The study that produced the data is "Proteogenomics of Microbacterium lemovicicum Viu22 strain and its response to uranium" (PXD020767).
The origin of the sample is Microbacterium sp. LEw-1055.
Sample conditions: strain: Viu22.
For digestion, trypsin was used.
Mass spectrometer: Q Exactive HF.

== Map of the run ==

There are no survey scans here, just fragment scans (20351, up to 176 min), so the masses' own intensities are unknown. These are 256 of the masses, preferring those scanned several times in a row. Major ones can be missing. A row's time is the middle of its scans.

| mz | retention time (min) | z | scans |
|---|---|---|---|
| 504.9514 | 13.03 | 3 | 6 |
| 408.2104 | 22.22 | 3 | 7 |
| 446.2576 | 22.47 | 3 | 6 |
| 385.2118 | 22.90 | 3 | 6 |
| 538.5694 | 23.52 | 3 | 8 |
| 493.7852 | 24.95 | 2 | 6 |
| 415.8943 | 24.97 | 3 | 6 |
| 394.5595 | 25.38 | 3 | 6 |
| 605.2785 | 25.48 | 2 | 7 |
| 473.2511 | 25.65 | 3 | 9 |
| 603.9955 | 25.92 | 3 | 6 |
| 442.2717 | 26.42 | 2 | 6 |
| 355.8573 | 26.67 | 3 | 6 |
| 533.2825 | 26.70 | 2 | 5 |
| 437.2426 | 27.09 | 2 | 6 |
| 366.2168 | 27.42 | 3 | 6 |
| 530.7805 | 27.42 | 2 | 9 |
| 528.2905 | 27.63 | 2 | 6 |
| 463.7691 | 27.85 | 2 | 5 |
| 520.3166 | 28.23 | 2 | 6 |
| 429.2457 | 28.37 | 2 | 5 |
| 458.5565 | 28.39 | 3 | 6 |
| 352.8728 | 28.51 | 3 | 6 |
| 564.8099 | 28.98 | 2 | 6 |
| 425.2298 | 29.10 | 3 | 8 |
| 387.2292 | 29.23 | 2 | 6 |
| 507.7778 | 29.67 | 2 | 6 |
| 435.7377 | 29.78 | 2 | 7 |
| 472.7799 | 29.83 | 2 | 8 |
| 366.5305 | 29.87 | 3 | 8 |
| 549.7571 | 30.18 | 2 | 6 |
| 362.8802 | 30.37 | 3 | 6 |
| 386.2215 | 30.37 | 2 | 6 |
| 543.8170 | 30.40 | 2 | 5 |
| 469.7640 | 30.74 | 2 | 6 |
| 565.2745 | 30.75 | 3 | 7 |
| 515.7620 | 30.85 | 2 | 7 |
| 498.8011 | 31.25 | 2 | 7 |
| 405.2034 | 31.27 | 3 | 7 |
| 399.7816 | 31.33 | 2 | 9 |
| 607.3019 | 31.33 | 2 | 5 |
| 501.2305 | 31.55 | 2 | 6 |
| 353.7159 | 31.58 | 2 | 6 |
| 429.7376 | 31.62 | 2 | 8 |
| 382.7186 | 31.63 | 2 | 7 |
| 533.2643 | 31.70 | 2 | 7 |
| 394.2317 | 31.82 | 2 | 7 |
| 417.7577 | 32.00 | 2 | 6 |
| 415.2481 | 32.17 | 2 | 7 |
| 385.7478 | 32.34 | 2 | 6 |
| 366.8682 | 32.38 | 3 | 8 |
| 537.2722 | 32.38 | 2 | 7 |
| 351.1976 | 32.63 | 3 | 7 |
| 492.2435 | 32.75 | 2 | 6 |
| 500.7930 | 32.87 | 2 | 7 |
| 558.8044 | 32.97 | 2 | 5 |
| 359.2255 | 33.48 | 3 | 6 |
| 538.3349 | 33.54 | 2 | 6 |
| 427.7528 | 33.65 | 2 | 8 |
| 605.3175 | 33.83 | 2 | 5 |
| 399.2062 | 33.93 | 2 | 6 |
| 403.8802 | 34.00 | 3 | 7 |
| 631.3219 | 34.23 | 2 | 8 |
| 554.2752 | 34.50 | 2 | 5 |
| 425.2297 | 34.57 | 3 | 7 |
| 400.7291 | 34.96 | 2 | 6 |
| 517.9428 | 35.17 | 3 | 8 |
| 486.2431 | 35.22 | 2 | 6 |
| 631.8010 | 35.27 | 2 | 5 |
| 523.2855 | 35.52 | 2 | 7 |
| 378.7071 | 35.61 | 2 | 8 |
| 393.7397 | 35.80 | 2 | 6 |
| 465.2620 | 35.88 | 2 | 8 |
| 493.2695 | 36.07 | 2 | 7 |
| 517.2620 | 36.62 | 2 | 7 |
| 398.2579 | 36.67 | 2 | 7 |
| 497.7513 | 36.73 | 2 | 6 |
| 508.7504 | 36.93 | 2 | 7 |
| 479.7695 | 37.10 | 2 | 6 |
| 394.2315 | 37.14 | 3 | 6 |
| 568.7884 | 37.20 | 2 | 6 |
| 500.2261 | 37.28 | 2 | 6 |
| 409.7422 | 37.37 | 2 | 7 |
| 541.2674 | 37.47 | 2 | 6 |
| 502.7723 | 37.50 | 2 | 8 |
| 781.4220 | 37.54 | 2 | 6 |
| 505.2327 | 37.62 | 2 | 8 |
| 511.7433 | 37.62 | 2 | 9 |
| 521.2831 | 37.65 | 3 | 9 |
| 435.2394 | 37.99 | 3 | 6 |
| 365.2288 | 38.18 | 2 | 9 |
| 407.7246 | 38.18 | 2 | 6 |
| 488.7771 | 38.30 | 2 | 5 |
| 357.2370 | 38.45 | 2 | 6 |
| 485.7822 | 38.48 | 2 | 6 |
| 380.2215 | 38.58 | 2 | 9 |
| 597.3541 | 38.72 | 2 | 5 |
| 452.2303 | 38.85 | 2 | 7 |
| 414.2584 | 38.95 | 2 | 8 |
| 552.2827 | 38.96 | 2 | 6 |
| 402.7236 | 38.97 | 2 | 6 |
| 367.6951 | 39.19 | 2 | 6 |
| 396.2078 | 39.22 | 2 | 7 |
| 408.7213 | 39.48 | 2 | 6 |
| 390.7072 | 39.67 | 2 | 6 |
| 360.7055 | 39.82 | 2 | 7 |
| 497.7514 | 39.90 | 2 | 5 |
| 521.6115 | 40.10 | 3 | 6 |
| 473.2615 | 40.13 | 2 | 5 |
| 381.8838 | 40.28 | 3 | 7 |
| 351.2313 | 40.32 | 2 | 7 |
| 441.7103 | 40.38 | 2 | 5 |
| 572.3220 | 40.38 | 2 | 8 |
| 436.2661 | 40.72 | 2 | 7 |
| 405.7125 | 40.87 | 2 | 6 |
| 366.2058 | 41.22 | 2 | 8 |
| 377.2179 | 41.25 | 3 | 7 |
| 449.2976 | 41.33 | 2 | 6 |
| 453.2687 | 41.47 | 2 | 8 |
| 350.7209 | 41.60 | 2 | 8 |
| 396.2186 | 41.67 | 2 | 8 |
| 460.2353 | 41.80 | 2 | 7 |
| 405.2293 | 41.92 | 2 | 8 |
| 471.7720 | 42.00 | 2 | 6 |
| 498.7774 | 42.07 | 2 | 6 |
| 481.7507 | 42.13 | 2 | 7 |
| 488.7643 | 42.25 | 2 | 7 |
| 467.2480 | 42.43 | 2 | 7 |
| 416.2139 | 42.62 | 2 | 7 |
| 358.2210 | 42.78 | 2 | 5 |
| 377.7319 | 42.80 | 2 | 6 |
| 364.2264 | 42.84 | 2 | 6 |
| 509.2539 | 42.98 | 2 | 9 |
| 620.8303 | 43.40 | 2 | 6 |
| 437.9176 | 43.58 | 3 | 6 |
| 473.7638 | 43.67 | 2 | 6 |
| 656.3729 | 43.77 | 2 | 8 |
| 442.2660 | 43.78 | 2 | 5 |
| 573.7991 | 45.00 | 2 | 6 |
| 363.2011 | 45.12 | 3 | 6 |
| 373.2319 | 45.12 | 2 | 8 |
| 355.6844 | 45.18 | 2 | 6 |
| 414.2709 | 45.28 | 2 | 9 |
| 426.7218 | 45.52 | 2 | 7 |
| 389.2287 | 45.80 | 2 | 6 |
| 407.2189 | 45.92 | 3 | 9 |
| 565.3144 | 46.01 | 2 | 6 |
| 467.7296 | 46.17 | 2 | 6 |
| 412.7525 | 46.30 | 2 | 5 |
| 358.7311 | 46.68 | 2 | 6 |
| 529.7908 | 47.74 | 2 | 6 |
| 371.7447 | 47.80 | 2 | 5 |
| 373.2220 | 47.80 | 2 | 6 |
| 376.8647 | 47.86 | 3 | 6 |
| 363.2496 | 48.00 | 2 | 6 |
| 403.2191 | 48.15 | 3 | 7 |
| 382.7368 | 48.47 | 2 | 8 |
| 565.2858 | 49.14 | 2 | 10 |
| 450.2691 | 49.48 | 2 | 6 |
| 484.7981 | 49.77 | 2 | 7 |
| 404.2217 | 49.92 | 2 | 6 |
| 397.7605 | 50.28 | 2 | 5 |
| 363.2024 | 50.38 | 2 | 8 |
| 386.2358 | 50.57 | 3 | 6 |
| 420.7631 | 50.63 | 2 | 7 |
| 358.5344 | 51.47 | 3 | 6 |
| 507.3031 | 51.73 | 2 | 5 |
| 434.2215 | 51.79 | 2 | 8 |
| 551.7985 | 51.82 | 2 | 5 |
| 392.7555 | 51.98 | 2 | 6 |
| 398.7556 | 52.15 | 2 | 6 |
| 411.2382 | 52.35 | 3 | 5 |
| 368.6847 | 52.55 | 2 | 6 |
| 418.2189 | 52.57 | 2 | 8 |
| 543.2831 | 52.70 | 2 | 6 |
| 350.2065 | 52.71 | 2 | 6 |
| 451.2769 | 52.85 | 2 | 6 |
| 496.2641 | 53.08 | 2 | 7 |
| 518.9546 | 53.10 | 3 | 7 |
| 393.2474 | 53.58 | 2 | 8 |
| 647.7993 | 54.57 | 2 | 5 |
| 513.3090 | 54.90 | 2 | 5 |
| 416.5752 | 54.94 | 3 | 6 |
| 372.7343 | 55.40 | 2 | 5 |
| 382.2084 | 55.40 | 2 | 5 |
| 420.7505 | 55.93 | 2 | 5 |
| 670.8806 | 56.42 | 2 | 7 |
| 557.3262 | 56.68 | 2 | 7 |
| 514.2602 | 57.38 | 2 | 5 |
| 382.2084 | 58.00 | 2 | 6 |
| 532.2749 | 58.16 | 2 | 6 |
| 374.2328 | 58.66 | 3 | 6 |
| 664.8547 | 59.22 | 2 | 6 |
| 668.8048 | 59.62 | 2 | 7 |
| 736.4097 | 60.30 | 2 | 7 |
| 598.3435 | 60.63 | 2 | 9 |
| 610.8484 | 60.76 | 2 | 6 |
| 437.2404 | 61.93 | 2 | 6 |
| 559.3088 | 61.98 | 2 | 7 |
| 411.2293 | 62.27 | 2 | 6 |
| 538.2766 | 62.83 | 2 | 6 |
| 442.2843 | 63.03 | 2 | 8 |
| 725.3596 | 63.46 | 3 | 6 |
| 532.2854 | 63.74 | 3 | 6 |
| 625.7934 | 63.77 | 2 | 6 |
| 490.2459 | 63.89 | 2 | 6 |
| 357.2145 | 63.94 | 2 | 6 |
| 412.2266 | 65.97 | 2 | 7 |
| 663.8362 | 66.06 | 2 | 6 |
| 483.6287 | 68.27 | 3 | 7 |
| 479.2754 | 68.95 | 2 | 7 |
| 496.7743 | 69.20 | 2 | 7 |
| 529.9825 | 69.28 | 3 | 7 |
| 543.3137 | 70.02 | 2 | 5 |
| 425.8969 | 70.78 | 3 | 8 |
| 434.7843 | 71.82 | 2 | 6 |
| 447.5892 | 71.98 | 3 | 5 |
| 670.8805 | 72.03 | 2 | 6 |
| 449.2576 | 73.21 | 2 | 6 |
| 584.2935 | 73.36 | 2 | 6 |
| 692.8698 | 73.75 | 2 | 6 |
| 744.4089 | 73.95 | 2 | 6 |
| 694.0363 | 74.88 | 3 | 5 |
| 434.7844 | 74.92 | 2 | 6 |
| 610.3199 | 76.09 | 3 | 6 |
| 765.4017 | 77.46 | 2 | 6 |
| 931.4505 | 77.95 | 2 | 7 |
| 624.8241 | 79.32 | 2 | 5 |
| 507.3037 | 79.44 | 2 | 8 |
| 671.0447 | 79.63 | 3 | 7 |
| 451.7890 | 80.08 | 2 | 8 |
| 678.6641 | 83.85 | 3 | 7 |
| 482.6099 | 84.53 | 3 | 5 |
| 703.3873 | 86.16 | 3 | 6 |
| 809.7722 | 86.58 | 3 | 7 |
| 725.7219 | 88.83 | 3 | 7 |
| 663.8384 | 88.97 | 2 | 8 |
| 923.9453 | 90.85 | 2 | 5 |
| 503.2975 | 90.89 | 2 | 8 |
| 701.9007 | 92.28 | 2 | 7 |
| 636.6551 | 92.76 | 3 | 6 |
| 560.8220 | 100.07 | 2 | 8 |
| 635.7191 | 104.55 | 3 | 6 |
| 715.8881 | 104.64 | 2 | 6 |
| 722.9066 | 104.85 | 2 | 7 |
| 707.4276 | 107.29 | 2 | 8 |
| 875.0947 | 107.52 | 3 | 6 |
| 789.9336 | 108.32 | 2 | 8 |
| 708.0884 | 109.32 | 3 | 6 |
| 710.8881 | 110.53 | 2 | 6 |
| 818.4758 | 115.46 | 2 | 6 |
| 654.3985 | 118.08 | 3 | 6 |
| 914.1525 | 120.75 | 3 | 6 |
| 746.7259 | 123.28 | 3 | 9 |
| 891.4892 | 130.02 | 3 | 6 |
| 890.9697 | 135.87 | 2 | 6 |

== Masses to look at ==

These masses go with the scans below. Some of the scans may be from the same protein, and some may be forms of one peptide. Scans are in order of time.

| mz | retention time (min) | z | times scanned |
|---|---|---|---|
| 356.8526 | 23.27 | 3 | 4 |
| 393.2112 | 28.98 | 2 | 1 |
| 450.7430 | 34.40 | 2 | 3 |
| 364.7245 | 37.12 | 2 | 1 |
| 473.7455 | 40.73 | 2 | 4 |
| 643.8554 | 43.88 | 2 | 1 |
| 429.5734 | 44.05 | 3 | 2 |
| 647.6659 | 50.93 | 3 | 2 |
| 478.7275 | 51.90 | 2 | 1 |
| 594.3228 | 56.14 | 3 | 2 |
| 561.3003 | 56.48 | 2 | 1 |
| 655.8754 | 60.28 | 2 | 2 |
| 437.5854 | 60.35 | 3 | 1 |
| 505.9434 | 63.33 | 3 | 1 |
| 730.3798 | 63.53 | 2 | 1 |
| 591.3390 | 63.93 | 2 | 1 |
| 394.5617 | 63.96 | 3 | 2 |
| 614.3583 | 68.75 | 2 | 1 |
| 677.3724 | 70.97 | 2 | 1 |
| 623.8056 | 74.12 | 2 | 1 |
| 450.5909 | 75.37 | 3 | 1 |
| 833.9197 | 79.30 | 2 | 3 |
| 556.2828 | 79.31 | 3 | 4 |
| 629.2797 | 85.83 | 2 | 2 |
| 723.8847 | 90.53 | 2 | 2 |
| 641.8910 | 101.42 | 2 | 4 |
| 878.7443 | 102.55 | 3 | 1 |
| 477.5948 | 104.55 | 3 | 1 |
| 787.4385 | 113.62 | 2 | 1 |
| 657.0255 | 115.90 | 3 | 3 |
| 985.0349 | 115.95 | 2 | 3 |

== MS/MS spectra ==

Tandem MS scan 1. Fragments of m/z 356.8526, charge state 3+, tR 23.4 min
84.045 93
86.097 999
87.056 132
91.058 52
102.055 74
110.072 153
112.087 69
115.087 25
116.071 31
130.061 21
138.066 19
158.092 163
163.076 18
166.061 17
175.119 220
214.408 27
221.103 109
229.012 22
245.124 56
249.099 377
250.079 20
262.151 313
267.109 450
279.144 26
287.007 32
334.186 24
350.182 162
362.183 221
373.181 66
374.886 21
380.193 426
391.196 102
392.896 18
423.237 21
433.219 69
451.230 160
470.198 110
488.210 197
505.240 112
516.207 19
Likeliest peptide: EHLAINESR
Confidence in the match: 99%
Fragment assignments: 84.045 E-H2O immonium, 86.097 L/I immonium, 87.056 N immonium, 102.055 a1, 110.072 H immonium, 112.087 R-NH3 immonium, 158.092 y1-NH3, 175.119 y1, 245.124 y2-NH3, 249.099 b2-H2O, 262.151 y2, 267.109 b2, 362.183 b3-H2O, 373.181 y3-H2O, 380.193 b3, 391.196 y3, 423.237 a4, 433.219 b4-H2O, 451.230 b4, 488.210 y4-NH3, 505.240 y4

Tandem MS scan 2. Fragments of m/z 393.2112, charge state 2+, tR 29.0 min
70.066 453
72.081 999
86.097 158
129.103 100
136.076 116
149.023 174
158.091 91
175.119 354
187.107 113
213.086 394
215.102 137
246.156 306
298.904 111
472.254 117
Likeliest peptide: VDVPEAR
Confidence in the match: 95%
Fragment assignments: 70.066 P immonium, 72.081 V immonium, 158.091 y1-NH3, 175.119 y1, 187.107 a2, 215.102 b2, 246.156 y2, 472.254 y4

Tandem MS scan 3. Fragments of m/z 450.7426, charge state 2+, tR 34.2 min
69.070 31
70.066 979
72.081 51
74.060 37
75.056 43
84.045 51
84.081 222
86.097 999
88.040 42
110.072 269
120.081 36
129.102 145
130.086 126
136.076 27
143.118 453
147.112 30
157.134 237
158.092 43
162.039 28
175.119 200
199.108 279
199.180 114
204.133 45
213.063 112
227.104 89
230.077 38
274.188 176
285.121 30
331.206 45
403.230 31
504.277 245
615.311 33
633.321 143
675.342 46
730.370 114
Likeliest peptide: GIPETEVR
Confidence in the match: 99%
Fragment assignments: 70.066 P immonium, 72.081 V immonium, 74.060 T immonium, 84.045 E-H2O immonium, 86.097 L/I immonium, 143.118 a2, 158.092 y1-NH3, 175.119 y1, 199.108 int PE-CO, 227.104 int PE, 274.188 y2, 403.230 y3, 504.277 y4, 615.311 y5-H2O, 633.321 y5, 730.370 y6

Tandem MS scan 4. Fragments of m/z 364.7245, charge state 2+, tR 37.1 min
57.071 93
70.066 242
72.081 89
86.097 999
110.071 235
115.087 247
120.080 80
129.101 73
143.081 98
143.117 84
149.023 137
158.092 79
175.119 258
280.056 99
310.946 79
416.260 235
Likeliest peptide: AAGIGALR
Confidence in the match: 90%
Fragment assignments: 86.097 L/I immonium, 115.087 a2, 143.081 b2, 158.092 y1-NH3, 175.119 y1, 416.260 y4

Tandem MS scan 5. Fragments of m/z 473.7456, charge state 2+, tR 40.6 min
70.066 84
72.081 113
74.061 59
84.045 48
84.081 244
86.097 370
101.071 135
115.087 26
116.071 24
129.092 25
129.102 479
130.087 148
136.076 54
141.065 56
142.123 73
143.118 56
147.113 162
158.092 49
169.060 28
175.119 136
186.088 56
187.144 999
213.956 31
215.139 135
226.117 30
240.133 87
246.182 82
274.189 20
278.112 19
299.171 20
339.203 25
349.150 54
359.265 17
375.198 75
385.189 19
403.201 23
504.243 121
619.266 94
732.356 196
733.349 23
Likeliest peptide: TIIDEAER
Confidence in the match: 98%
Fragment assignments: 74.061 a1, 84.045 E-H2O immonium, 86.097 L/I immonium, 158.092 y1-NH3, 175.119 y1, 187.144 a2, 215.139 b2, 375.198 y3, 504.243 y4, 619.266 y5, 732.356 y6

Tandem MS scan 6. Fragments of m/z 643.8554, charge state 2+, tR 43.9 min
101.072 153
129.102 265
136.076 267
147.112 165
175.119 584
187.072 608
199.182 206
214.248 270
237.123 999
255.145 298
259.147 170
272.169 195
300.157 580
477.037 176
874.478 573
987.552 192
Likeliest peptide: DALLTEGVAGGKR
Confidence in the match: 90%
Fragment assignments: 175.119 y1, 187.072 b2, 300.157 b3, 874.478 y9, 987.552 y10

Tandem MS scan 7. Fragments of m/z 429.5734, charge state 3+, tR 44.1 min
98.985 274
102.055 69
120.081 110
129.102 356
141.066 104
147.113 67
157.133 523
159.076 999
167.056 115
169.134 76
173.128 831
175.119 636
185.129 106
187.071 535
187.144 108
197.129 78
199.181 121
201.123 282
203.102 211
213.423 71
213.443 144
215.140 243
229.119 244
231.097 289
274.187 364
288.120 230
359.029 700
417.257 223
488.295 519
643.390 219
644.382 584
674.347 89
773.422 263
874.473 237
Same neutral mass as scan 6, in a different charge state and at about the same time. Shared peaks include that scan's b2, y1 and y9.
Likeliest peptide: DALLTEGVAGGKR
Confidence in the match: 99%
Fragment assignments: 102.055 E immonium, 159.076 a2, 175.119 y1, 187.071 b2, 288.120 int TEG, 417.257 y4, 488.295 y5, 644.382 y7, 773.422 y8, 874.473 y9

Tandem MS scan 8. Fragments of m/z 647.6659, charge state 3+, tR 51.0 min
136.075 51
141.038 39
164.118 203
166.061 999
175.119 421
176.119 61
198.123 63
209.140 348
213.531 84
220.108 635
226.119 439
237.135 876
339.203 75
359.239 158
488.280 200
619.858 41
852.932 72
Likeliest peptide: VHPQLTYVEDRDEALR
Confidence in the match: 90%
Fragment assignments: 136.075 Y immonium, 175.119 y1, 198.123 int PQ-CO, 209.140 a2, 226.119 int PQ, 237.135 b2, 339.203 int PQL, 359.239 y3, 488.280 y4, 852.932 y14 2+

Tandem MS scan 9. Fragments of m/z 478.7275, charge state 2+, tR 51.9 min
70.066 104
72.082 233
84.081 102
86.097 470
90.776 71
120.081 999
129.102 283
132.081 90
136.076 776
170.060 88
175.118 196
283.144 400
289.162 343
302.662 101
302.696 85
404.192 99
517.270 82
Likeliest peptide: FYELDGGR
Confidence in the match: 99%
Fragment assignments: 86.097 L/I immonium, 120.081 F immonium, 136.076 Y immonium, 175.118 y1, 283.144 a2, 289.162 y3, 404.192 y4, 517.270 y5

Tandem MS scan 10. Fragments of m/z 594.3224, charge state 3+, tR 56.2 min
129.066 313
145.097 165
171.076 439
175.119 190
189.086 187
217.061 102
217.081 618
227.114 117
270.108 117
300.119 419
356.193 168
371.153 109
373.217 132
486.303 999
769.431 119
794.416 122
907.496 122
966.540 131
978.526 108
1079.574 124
Likeliest peptide: TDTALASRPVPADLPTR
Confidence in the match: 90%
Fragment assignments: 175.119 y1, 189.086 a2, 217.081 b2, 300.119 b3-H2O, 356.193 y3-NH3, 371.153 b4-H2O, 373.217 y3, 486.303 y4

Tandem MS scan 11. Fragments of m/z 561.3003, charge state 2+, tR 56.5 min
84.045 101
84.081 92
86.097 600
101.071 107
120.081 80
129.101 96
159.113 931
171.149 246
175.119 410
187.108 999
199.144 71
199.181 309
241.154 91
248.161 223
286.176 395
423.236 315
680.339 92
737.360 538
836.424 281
Likeliest peptide: SVVVGAADTFR
Confidence in the match: 99%
Fragment assignments: 120.081 F immonium, 159.113 a2, 171.149 int VV-CO, 175.119 y1, 187.108 b2, 199.144 int VV, 286.176 b3, 423.236 y3, 680.339 y6, 737.360 y7, 836.424 y8

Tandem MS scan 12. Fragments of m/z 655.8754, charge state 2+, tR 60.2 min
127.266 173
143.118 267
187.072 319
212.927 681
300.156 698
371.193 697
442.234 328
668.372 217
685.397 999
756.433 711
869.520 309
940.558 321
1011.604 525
Likeliest peptide: DALAALAPADRVK
Confidence in the match: 99%
Fragment assignments: 187.072 b2, 300.156 b3, 371.193 b4, 442.234 b5, 668.372 y6-NH3, 685.397 y6, 756.433 y7, 869.520 y8, 940.558 y9, 1011.604 y10

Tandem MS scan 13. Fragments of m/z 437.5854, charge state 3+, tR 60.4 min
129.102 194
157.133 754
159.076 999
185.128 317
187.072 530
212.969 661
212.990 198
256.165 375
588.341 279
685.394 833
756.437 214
Same neutral mass as scan 12, in a different charge state and at about the same time. Recurring here: that scan's b2, y6 and y7.
Likeliest peptide: DALAALAPADRVK
Confidence in the match: 90%
Fragment assignments: 129.102 y1-H2O, 157.133 int AL-CO, 159.076 a2, 185.128 int AL, 187.072 b2, 256.165 int ALA, 588.341 y5, 685.394 y6, 756.437 y7

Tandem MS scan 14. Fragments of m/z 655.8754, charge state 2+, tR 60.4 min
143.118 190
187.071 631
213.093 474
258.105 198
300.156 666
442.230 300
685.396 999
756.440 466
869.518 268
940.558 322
Same precursor as scan 12 and at about the same time. The peaks in common include that scan's b2, b3, b5, y6, y7, y8 and y9.
Likeliest peptide: DALAALAPADRVK
Confidence in the match: 99%
Fragment assignments: 187.071 b2, 300.156 b3, 442.230 b5, 685.396 y6, 756.440 y7, 869.518 y8, 940.558 y9

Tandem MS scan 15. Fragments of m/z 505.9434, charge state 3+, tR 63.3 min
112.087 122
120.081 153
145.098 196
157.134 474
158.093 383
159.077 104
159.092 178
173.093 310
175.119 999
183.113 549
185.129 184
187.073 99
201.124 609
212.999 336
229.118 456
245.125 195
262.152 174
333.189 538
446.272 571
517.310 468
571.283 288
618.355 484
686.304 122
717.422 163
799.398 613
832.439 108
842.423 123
Likeliest peptide: LDAERVDVTALASR
Confidence in the match: 99%
Fragment assignments: 112.087 R-NH3 immonium, 145.098 int TA-CO, 157.134 int AL-CO, 158.093 y1-NH3, 159.077 int AS, 173.093 int TA, 175.119 y1, 185.129 int AL, 187.073 int DA, 201.124 a2, 229.118 b2, 245.125 y2-NH3, 262.152 y2, 333.189 y3, 446.272 y4, 517.310 y5, 618.355 y6, 717.422 y7, 799.398 b7

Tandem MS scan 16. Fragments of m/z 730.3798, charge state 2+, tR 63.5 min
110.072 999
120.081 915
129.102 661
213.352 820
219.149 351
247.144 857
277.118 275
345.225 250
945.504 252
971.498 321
Likeliest peptide: VFEISTVSHDGLR
Confidence in the match: 90%
Fragment assignments: 110.072 H immonium, 120.081 F immonium, 219.149 a2, 247.144 b2, 277.118 int FE, 345.225 y3, 971.498 y9

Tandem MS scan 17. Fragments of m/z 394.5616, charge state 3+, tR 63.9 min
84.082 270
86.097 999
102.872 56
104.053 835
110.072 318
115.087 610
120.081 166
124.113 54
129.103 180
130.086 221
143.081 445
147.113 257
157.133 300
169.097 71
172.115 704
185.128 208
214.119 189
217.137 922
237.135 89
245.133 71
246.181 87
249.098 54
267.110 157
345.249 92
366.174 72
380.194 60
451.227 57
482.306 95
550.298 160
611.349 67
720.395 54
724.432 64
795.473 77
Likeliest peptide: MLAAALEHVVK
Confidence in the match: 99%
Fragment assignments: 84.082 K-NH3 immonium, 86.097 L/I immonium, 104.053 M immonium, 110.072 H immonium, 115.087 int AA-CO, 129.103 y1-H2O, 130.086 y1-NH3, 143.081 int AA, 147.113 y1, 157.133 int LA-CO, 185.128 int LA, 214.119 int AAA, 217.137 a2, 237.135 int HV, 245.133 b2, 246.181 y2, 249.098 int EH-H2O, 267.110 int EH, 345.249 y3, 366.174 int EHV, 380.194 int LEH, 451.227 int ALEH, 482.306 y4, 611.349 y5, 724.432 y6, 795.473 y7

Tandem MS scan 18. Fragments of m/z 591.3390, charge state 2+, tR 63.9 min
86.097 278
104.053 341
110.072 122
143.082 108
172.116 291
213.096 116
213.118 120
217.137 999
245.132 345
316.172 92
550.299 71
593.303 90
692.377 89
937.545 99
Likeliest peptide: MLAAALEHVVK
Confidence in the match: 60%
Fragment assignments: 86.097 L/I immonium, 104.053 M immonium, 110.072 H immonium, 143.082 int AA, 217.137 a2, 245.132 b2, 316.172 b3, 937.545 y9

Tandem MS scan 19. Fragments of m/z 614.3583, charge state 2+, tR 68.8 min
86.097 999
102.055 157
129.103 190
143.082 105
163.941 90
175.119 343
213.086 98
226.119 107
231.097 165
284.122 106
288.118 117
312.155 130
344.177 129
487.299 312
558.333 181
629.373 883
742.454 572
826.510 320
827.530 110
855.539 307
Likeliest peptide: AATELIAAGVGVR
Confidence in the match: 99%
Fragment assignments: 86.097 L/I immonium, 102.055 E immonium, 143.082 b2, 175.119 y1, 213.086 int TE-H2O, 226.119 b3-H2O, 231.097 int TE, 487.299 y5, 558.333 y6, 629.373 y7, 742.454 y8, 855.539 y9

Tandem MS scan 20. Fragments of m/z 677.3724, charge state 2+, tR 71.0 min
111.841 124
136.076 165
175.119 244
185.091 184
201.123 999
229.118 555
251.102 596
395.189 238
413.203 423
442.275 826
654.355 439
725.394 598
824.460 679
Likeliest peptide: DITTVVAPDAPVR
Confidence in the match: 99%
Fragment assignments: 175.119 y1, 201.123 a2, 229.118 b2, 413.203 b4-H2O, 442.275 y4, 654.355 y6, 725.394 y7, 824.460 y8

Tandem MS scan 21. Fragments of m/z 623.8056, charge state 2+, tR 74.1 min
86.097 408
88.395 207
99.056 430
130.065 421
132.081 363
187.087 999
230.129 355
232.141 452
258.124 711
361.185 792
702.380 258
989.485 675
Likeliest peptide: AWTGELLDEGR
Confidence in the match: 90%
Fragment assignments: 86.097 L/I immonium, 230.129 a2, 232.141 y2, 258.124 b2, 361.185 y3, 702.380 y6, 989.485 y9

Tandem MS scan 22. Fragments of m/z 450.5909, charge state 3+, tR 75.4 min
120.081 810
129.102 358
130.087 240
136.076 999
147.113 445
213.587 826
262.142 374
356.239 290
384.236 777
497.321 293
Likeliest peptide: INRLPLAYFDK
Confidence in the match: 90%
Fragment assignments: 120.081 F immonium, 129.102 y1-H2O, 130.087 y1-NH3, 136.076 Y immonium, 147.113 y1, 262.142 y2, 356.239 a3, 384.236 b3, 497.321 b4

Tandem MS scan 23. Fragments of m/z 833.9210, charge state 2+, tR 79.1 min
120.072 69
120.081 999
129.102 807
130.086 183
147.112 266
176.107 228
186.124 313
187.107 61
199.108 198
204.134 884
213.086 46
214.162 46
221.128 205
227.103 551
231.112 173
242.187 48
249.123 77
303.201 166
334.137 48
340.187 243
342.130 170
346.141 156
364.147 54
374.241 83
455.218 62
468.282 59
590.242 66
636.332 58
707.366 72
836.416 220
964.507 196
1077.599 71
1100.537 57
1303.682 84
Likeliest peptide: FTDPEIKEAFDAVGK
Confidence in the match: 99%
Fragment assignments: 120.081 F immonium, 129.102 y1-H2O, 130.086 y1-NH3, 147.112 y1, 186.124 y2-H2O, 187.107 y2-NH3, 199.108 int PE-CO, 204.134 y2, 213.086 int DP, 221.128 a2, 227.103 int PE, 231.112 b2-H2O, 242.187 int IK, 249.123 b2, 303.201 y3, 334.137 int AFD, 340.187 int PEI, 342.130 int DPE, 346.141 b3-H2O, 364.147 b3, 374.241 y4, 468.282 int PEIK, 590.242 b5, 636.332 y6, 707.366 y7, 836.416 y8, 964.507 y9, 1077.599 y10, 1303.682 y12

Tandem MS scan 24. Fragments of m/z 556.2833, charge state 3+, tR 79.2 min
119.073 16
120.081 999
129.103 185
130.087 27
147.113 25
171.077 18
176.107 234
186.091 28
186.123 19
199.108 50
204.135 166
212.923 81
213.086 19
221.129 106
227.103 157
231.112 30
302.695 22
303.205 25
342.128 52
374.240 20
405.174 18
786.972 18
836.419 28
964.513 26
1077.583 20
The same neutral mass as scan 23, at another charge and at about the same time. The peaks in common include scan 23's y1, y2, y3, y4, y8, y9 and y10.
Likeliest peptide: FTDPEIKEAFDAVGK
Confidence in the match: 99%
Fragment assignments: 120.081 F immonium, 129.103 y1-H2O, 130.087 y1-NH3, 147.113 y1, 186.123 y2-H2O, 199.108 int PE-CO, 204.135 y2, 213.086 int DP, 221.129 a2, 227.103 int PE, 231.112 b2-H2O, 303.205 y3, 342.128 int DPE, 374.240 y4, 836.419 y8, 964.513 y9, 1077.583 y10

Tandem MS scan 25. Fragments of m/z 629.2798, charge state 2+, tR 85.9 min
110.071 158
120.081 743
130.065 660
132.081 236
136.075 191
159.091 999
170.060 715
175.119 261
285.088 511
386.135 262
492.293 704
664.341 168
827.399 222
Likeliest peptide: WDEYGDGLFR
Confidence in the match: 90%
Fragment assignments: 120.081 F immonium, 136.075 Y immonium, 159.091 W immonium, 175.119 y1, 492.293 y4, 664.341 y6, 827.399 y7

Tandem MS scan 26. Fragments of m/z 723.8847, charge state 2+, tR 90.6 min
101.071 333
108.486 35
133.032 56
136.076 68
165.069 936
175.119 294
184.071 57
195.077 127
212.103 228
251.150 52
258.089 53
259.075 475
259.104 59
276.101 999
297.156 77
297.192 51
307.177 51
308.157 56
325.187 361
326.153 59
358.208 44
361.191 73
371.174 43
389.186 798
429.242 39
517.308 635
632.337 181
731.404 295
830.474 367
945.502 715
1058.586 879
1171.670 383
Likeliest peptide: M(ox)QILDVVDAASLR
Confidence in the match: 99%
Fragment assignments: 101.071 Q immonium, 175.119 y1, 212.103 b2-CH4SO, 258.089 b2-H2O, 259.075 b2-NH3, 276.101 b2, 308.157 y6-NH3 2+, 325.187 b3-CH4SO, 358.208 y3-NH3, 361.191 a3, 371.174 b3-H2O, 389.186 b3, 429.242 y4-NH3, 517.308 y5, 632.337 y6, 731.404 y7, 830.474 y8, 945.502 y9, 1058.586 y10, 1171.670 y11

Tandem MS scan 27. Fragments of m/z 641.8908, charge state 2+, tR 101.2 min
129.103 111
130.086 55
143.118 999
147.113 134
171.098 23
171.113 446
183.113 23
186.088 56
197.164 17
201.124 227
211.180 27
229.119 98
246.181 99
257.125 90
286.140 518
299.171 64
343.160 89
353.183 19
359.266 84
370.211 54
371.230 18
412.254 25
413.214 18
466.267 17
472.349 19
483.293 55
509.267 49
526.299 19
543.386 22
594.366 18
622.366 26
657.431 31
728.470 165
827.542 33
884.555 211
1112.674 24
Likeliest peptide: GIDLGVANALLVK
Confidence in the match: 99%
Fragment assignments: 129.103 y1-H2O, 130.086 y1-NH3, 143.118 a2, 147.113 y1, 171.113 b2, 186.088 int AN, 201.124 int ID-CO, 229.119 int ID, 246.181 y2, 257.125 int ANA, 286.140 b3, 299.171 int NAL, 359.266 y3, 370.211 int ANAL, 412.254 int NALL, 472.349 y4, 543.386 y5, 657.431 y6, 728.470 y7, 827.542 y8, 884.555 y9, 1112.674 y11

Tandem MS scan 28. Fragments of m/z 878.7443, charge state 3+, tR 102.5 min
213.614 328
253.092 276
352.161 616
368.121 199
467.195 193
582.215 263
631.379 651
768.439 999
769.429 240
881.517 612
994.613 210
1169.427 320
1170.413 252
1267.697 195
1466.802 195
Likeliest peptide: DVHDDVDEEDPTSADILHTILER
Confidence in the match: 90%
Fragment assignments: 253.092 int HD, 352.161 b3, 368.121 int HDD, 467.195 b4, 582.215 b5, 631.379 y5, 768.439 y6, 881.517 y7, 994.613 y8, 1169.427 b10, 1267.697 y11

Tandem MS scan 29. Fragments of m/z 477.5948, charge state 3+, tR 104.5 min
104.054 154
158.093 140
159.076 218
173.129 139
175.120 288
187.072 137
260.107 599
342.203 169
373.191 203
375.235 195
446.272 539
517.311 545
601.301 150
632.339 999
Against scan 26, this peptide measures about 15.99 Da lighter. The peaks in common include scan 26's y1, y5 and y6. Moved by the same mass: that scan's b2 to 260.107, b3 to 373.191.
Likeliest peptide: MQILDVVDAASLR
Confidence in the match: 99%
Fragment assignments: 104.054 M immonium, 158.093 y1-NH3, 159.076 int AS, 175.120 y1, 187.072 int DA, 260.107 b2, 342.203 int ILD, 373.191 b3, 375.235 y3, 446.272 y4, 517.311 y5, 601.301 b5, 632.339 y6

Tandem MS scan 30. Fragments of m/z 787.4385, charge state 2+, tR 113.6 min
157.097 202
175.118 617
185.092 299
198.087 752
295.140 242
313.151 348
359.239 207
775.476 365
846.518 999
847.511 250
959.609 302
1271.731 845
Likeliest peptide: GSASPSQLAGFLVALR
Confidence in the match: 90%
Fragment assignments: 157.097 int SP-CO, 175.118 y1, 185.092 int SP, 198.087 b3-H2O, 295.140 int PSQ-H2O, 313.151 int PSQ, 359.239 y3, 775.476 y7, 846.518 y8, 959.609 y9, 1271.731 y12

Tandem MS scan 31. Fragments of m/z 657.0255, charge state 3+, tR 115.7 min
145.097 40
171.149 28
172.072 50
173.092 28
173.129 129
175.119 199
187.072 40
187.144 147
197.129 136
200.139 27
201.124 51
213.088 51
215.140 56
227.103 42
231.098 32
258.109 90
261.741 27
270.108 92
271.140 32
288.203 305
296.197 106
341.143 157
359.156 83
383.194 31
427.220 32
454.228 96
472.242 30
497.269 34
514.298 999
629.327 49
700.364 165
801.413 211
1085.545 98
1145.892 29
Likeliest peptide: AGETIITVVGNLTADPELR
Confidence in the match: 99%
Fragment assignments: 145.097 int TA-CO, 172.072 int GN, 173.092 int TA, 173.129 int TV-CO, 175.119 y1, 187.072 int GE, 187.144 int TI-CO, 197.129 int TI-H2O, 201.124 int TV, 213.088 int DP, 215.140 int TI, 227.103 int PE, 231.098 int ET, 258.109 b3, 271.140 int VGN, 288.203 y2, 341.143 b4-H2O, 359.156 b4, 454.228 b5-H2O, 472.242 b5, 497.269 y4-NH3, 514.298 y4, 629.327 y5, 700.364 y6, 801.413 y7

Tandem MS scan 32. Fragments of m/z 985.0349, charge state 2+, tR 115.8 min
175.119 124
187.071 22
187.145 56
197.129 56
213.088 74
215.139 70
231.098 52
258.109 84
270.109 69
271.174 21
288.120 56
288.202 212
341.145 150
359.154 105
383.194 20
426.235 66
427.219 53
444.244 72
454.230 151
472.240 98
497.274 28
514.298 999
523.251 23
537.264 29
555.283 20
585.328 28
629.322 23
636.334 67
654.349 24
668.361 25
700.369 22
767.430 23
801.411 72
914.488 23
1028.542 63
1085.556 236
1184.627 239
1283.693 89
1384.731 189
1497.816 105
Same neutral mass as scan 31, at another charge and at about the same time. Recurring here: scan 31's b4, b5, y1, y2, y4, y5, y6 and y7.
Likeliest peptide: AGETIITVVGNLTADPELR
Confidence in the match: 99%
Fragment assignments: 175.119 y1, 187.071 int GE, 187.145 int TI-CO, 197.129 int TI-H2O, 213.088 int DP, 215.139 int TI, 231.098 int ET, 258.109 b3, 270.109 int GET-H2O, 271.174 y2-NH3, 288.120 int GET, 288.202 y2, 341.145 b4-H2O, 359.154 b4, 444.244 a5, 454.230 b5-H2O, 472.240 b5, 497.274 y4-NH3, 514.298 y4, 585.328 b6, 629.322 y5, 668.361 b7-H2O, 700.369 y6, 767.430 b8-H2O, 801.411 y7, 914.488 y8, 1028.542 y9, 1085.556 y10, 1184.627 y11, 1283.693 y12, 1384.731 y13, 1497.816 y14

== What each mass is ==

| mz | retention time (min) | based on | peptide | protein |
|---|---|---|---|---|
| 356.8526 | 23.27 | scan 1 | EHLAINESR | - |
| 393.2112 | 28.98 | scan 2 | VDVPEAR | - |
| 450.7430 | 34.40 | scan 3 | GIPETEVR | - |
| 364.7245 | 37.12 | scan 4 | AAGIGALR | - |
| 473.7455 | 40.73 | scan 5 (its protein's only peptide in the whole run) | TIIDEAER | Nuclease SbcCD subunit C (A0A2T7WJE8) (rests on one peptide) |
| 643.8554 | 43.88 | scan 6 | DALLTEGVAGGKR | - |
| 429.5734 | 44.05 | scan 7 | DALLTEGVAGGKR | - |
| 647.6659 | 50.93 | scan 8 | VHPQLTYVEDRDEALR | - |
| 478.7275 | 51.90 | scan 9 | FYELDGGR | Fatty acid ABC transporter ATP-binding/permease protein (A0A147F7I0) |
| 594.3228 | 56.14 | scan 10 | TDTALASRPVPADLPTR | - |
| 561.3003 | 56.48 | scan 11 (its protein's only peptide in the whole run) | SVVVGAADTFR | ftsY (rests on one peptide) |
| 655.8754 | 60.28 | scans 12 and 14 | DALAALAPADRVK | - |
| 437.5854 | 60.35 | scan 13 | DALAALAPADRVK | - |
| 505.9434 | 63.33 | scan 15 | LDAERVDVTALASR | - |
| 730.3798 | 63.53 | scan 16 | VFEISTVSHDGLR | - |
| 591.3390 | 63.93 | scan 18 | MLAAALEHVVK (uncertain) | - |
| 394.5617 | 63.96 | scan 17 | MLAAALEHVVK | - |
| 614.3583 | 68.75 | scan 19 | AATELIAAGVGVR | - |
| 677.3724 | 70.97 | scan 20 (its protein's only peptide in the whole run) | DITTVVAPDAPVR | cmk (rests on one peptide) |
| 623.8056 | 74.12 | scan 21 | AWTGELLDEGR | - |
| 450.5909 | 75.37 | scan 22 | INRLPLAYFDK | a variant or close relative of Fatty acid ABC transporter ATP-binding/permease protein (A0A147F7I0) |
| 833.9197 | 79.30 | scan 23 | FTDPEIKEAFDAVGK | - |
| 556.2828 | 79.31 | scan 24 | FTDPEIKEAFDAVGK | - |
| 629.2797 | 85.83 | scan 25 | WDEYGDGLFR | - |
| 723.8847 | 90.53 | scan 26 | M(ox)QILDVVDAASLR | - |
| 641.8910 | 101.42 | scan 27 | GIDLGVANALLVK | - |
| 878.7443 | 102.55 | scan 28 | DVHDDVDEEDPTSADILHTILER | - |
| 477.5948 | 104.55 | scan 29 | MQILDVVDAASLR | - |
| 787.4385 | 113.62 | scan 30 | GSASPSQLAGFLVALR | - |
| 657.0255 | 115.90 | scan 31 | AGETIITVVGNLTADPELR | - |
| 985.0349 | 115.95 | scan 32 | AGETIITVVGNLTADPELR | - |

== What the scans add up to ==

- Scans 9 and 22: 2 peptides of Fatty acid ABC transporter ATP-binding/permease protein (RSA3_09435, A0A147F7I0, Microbacterium testaceum) or of its close relatives.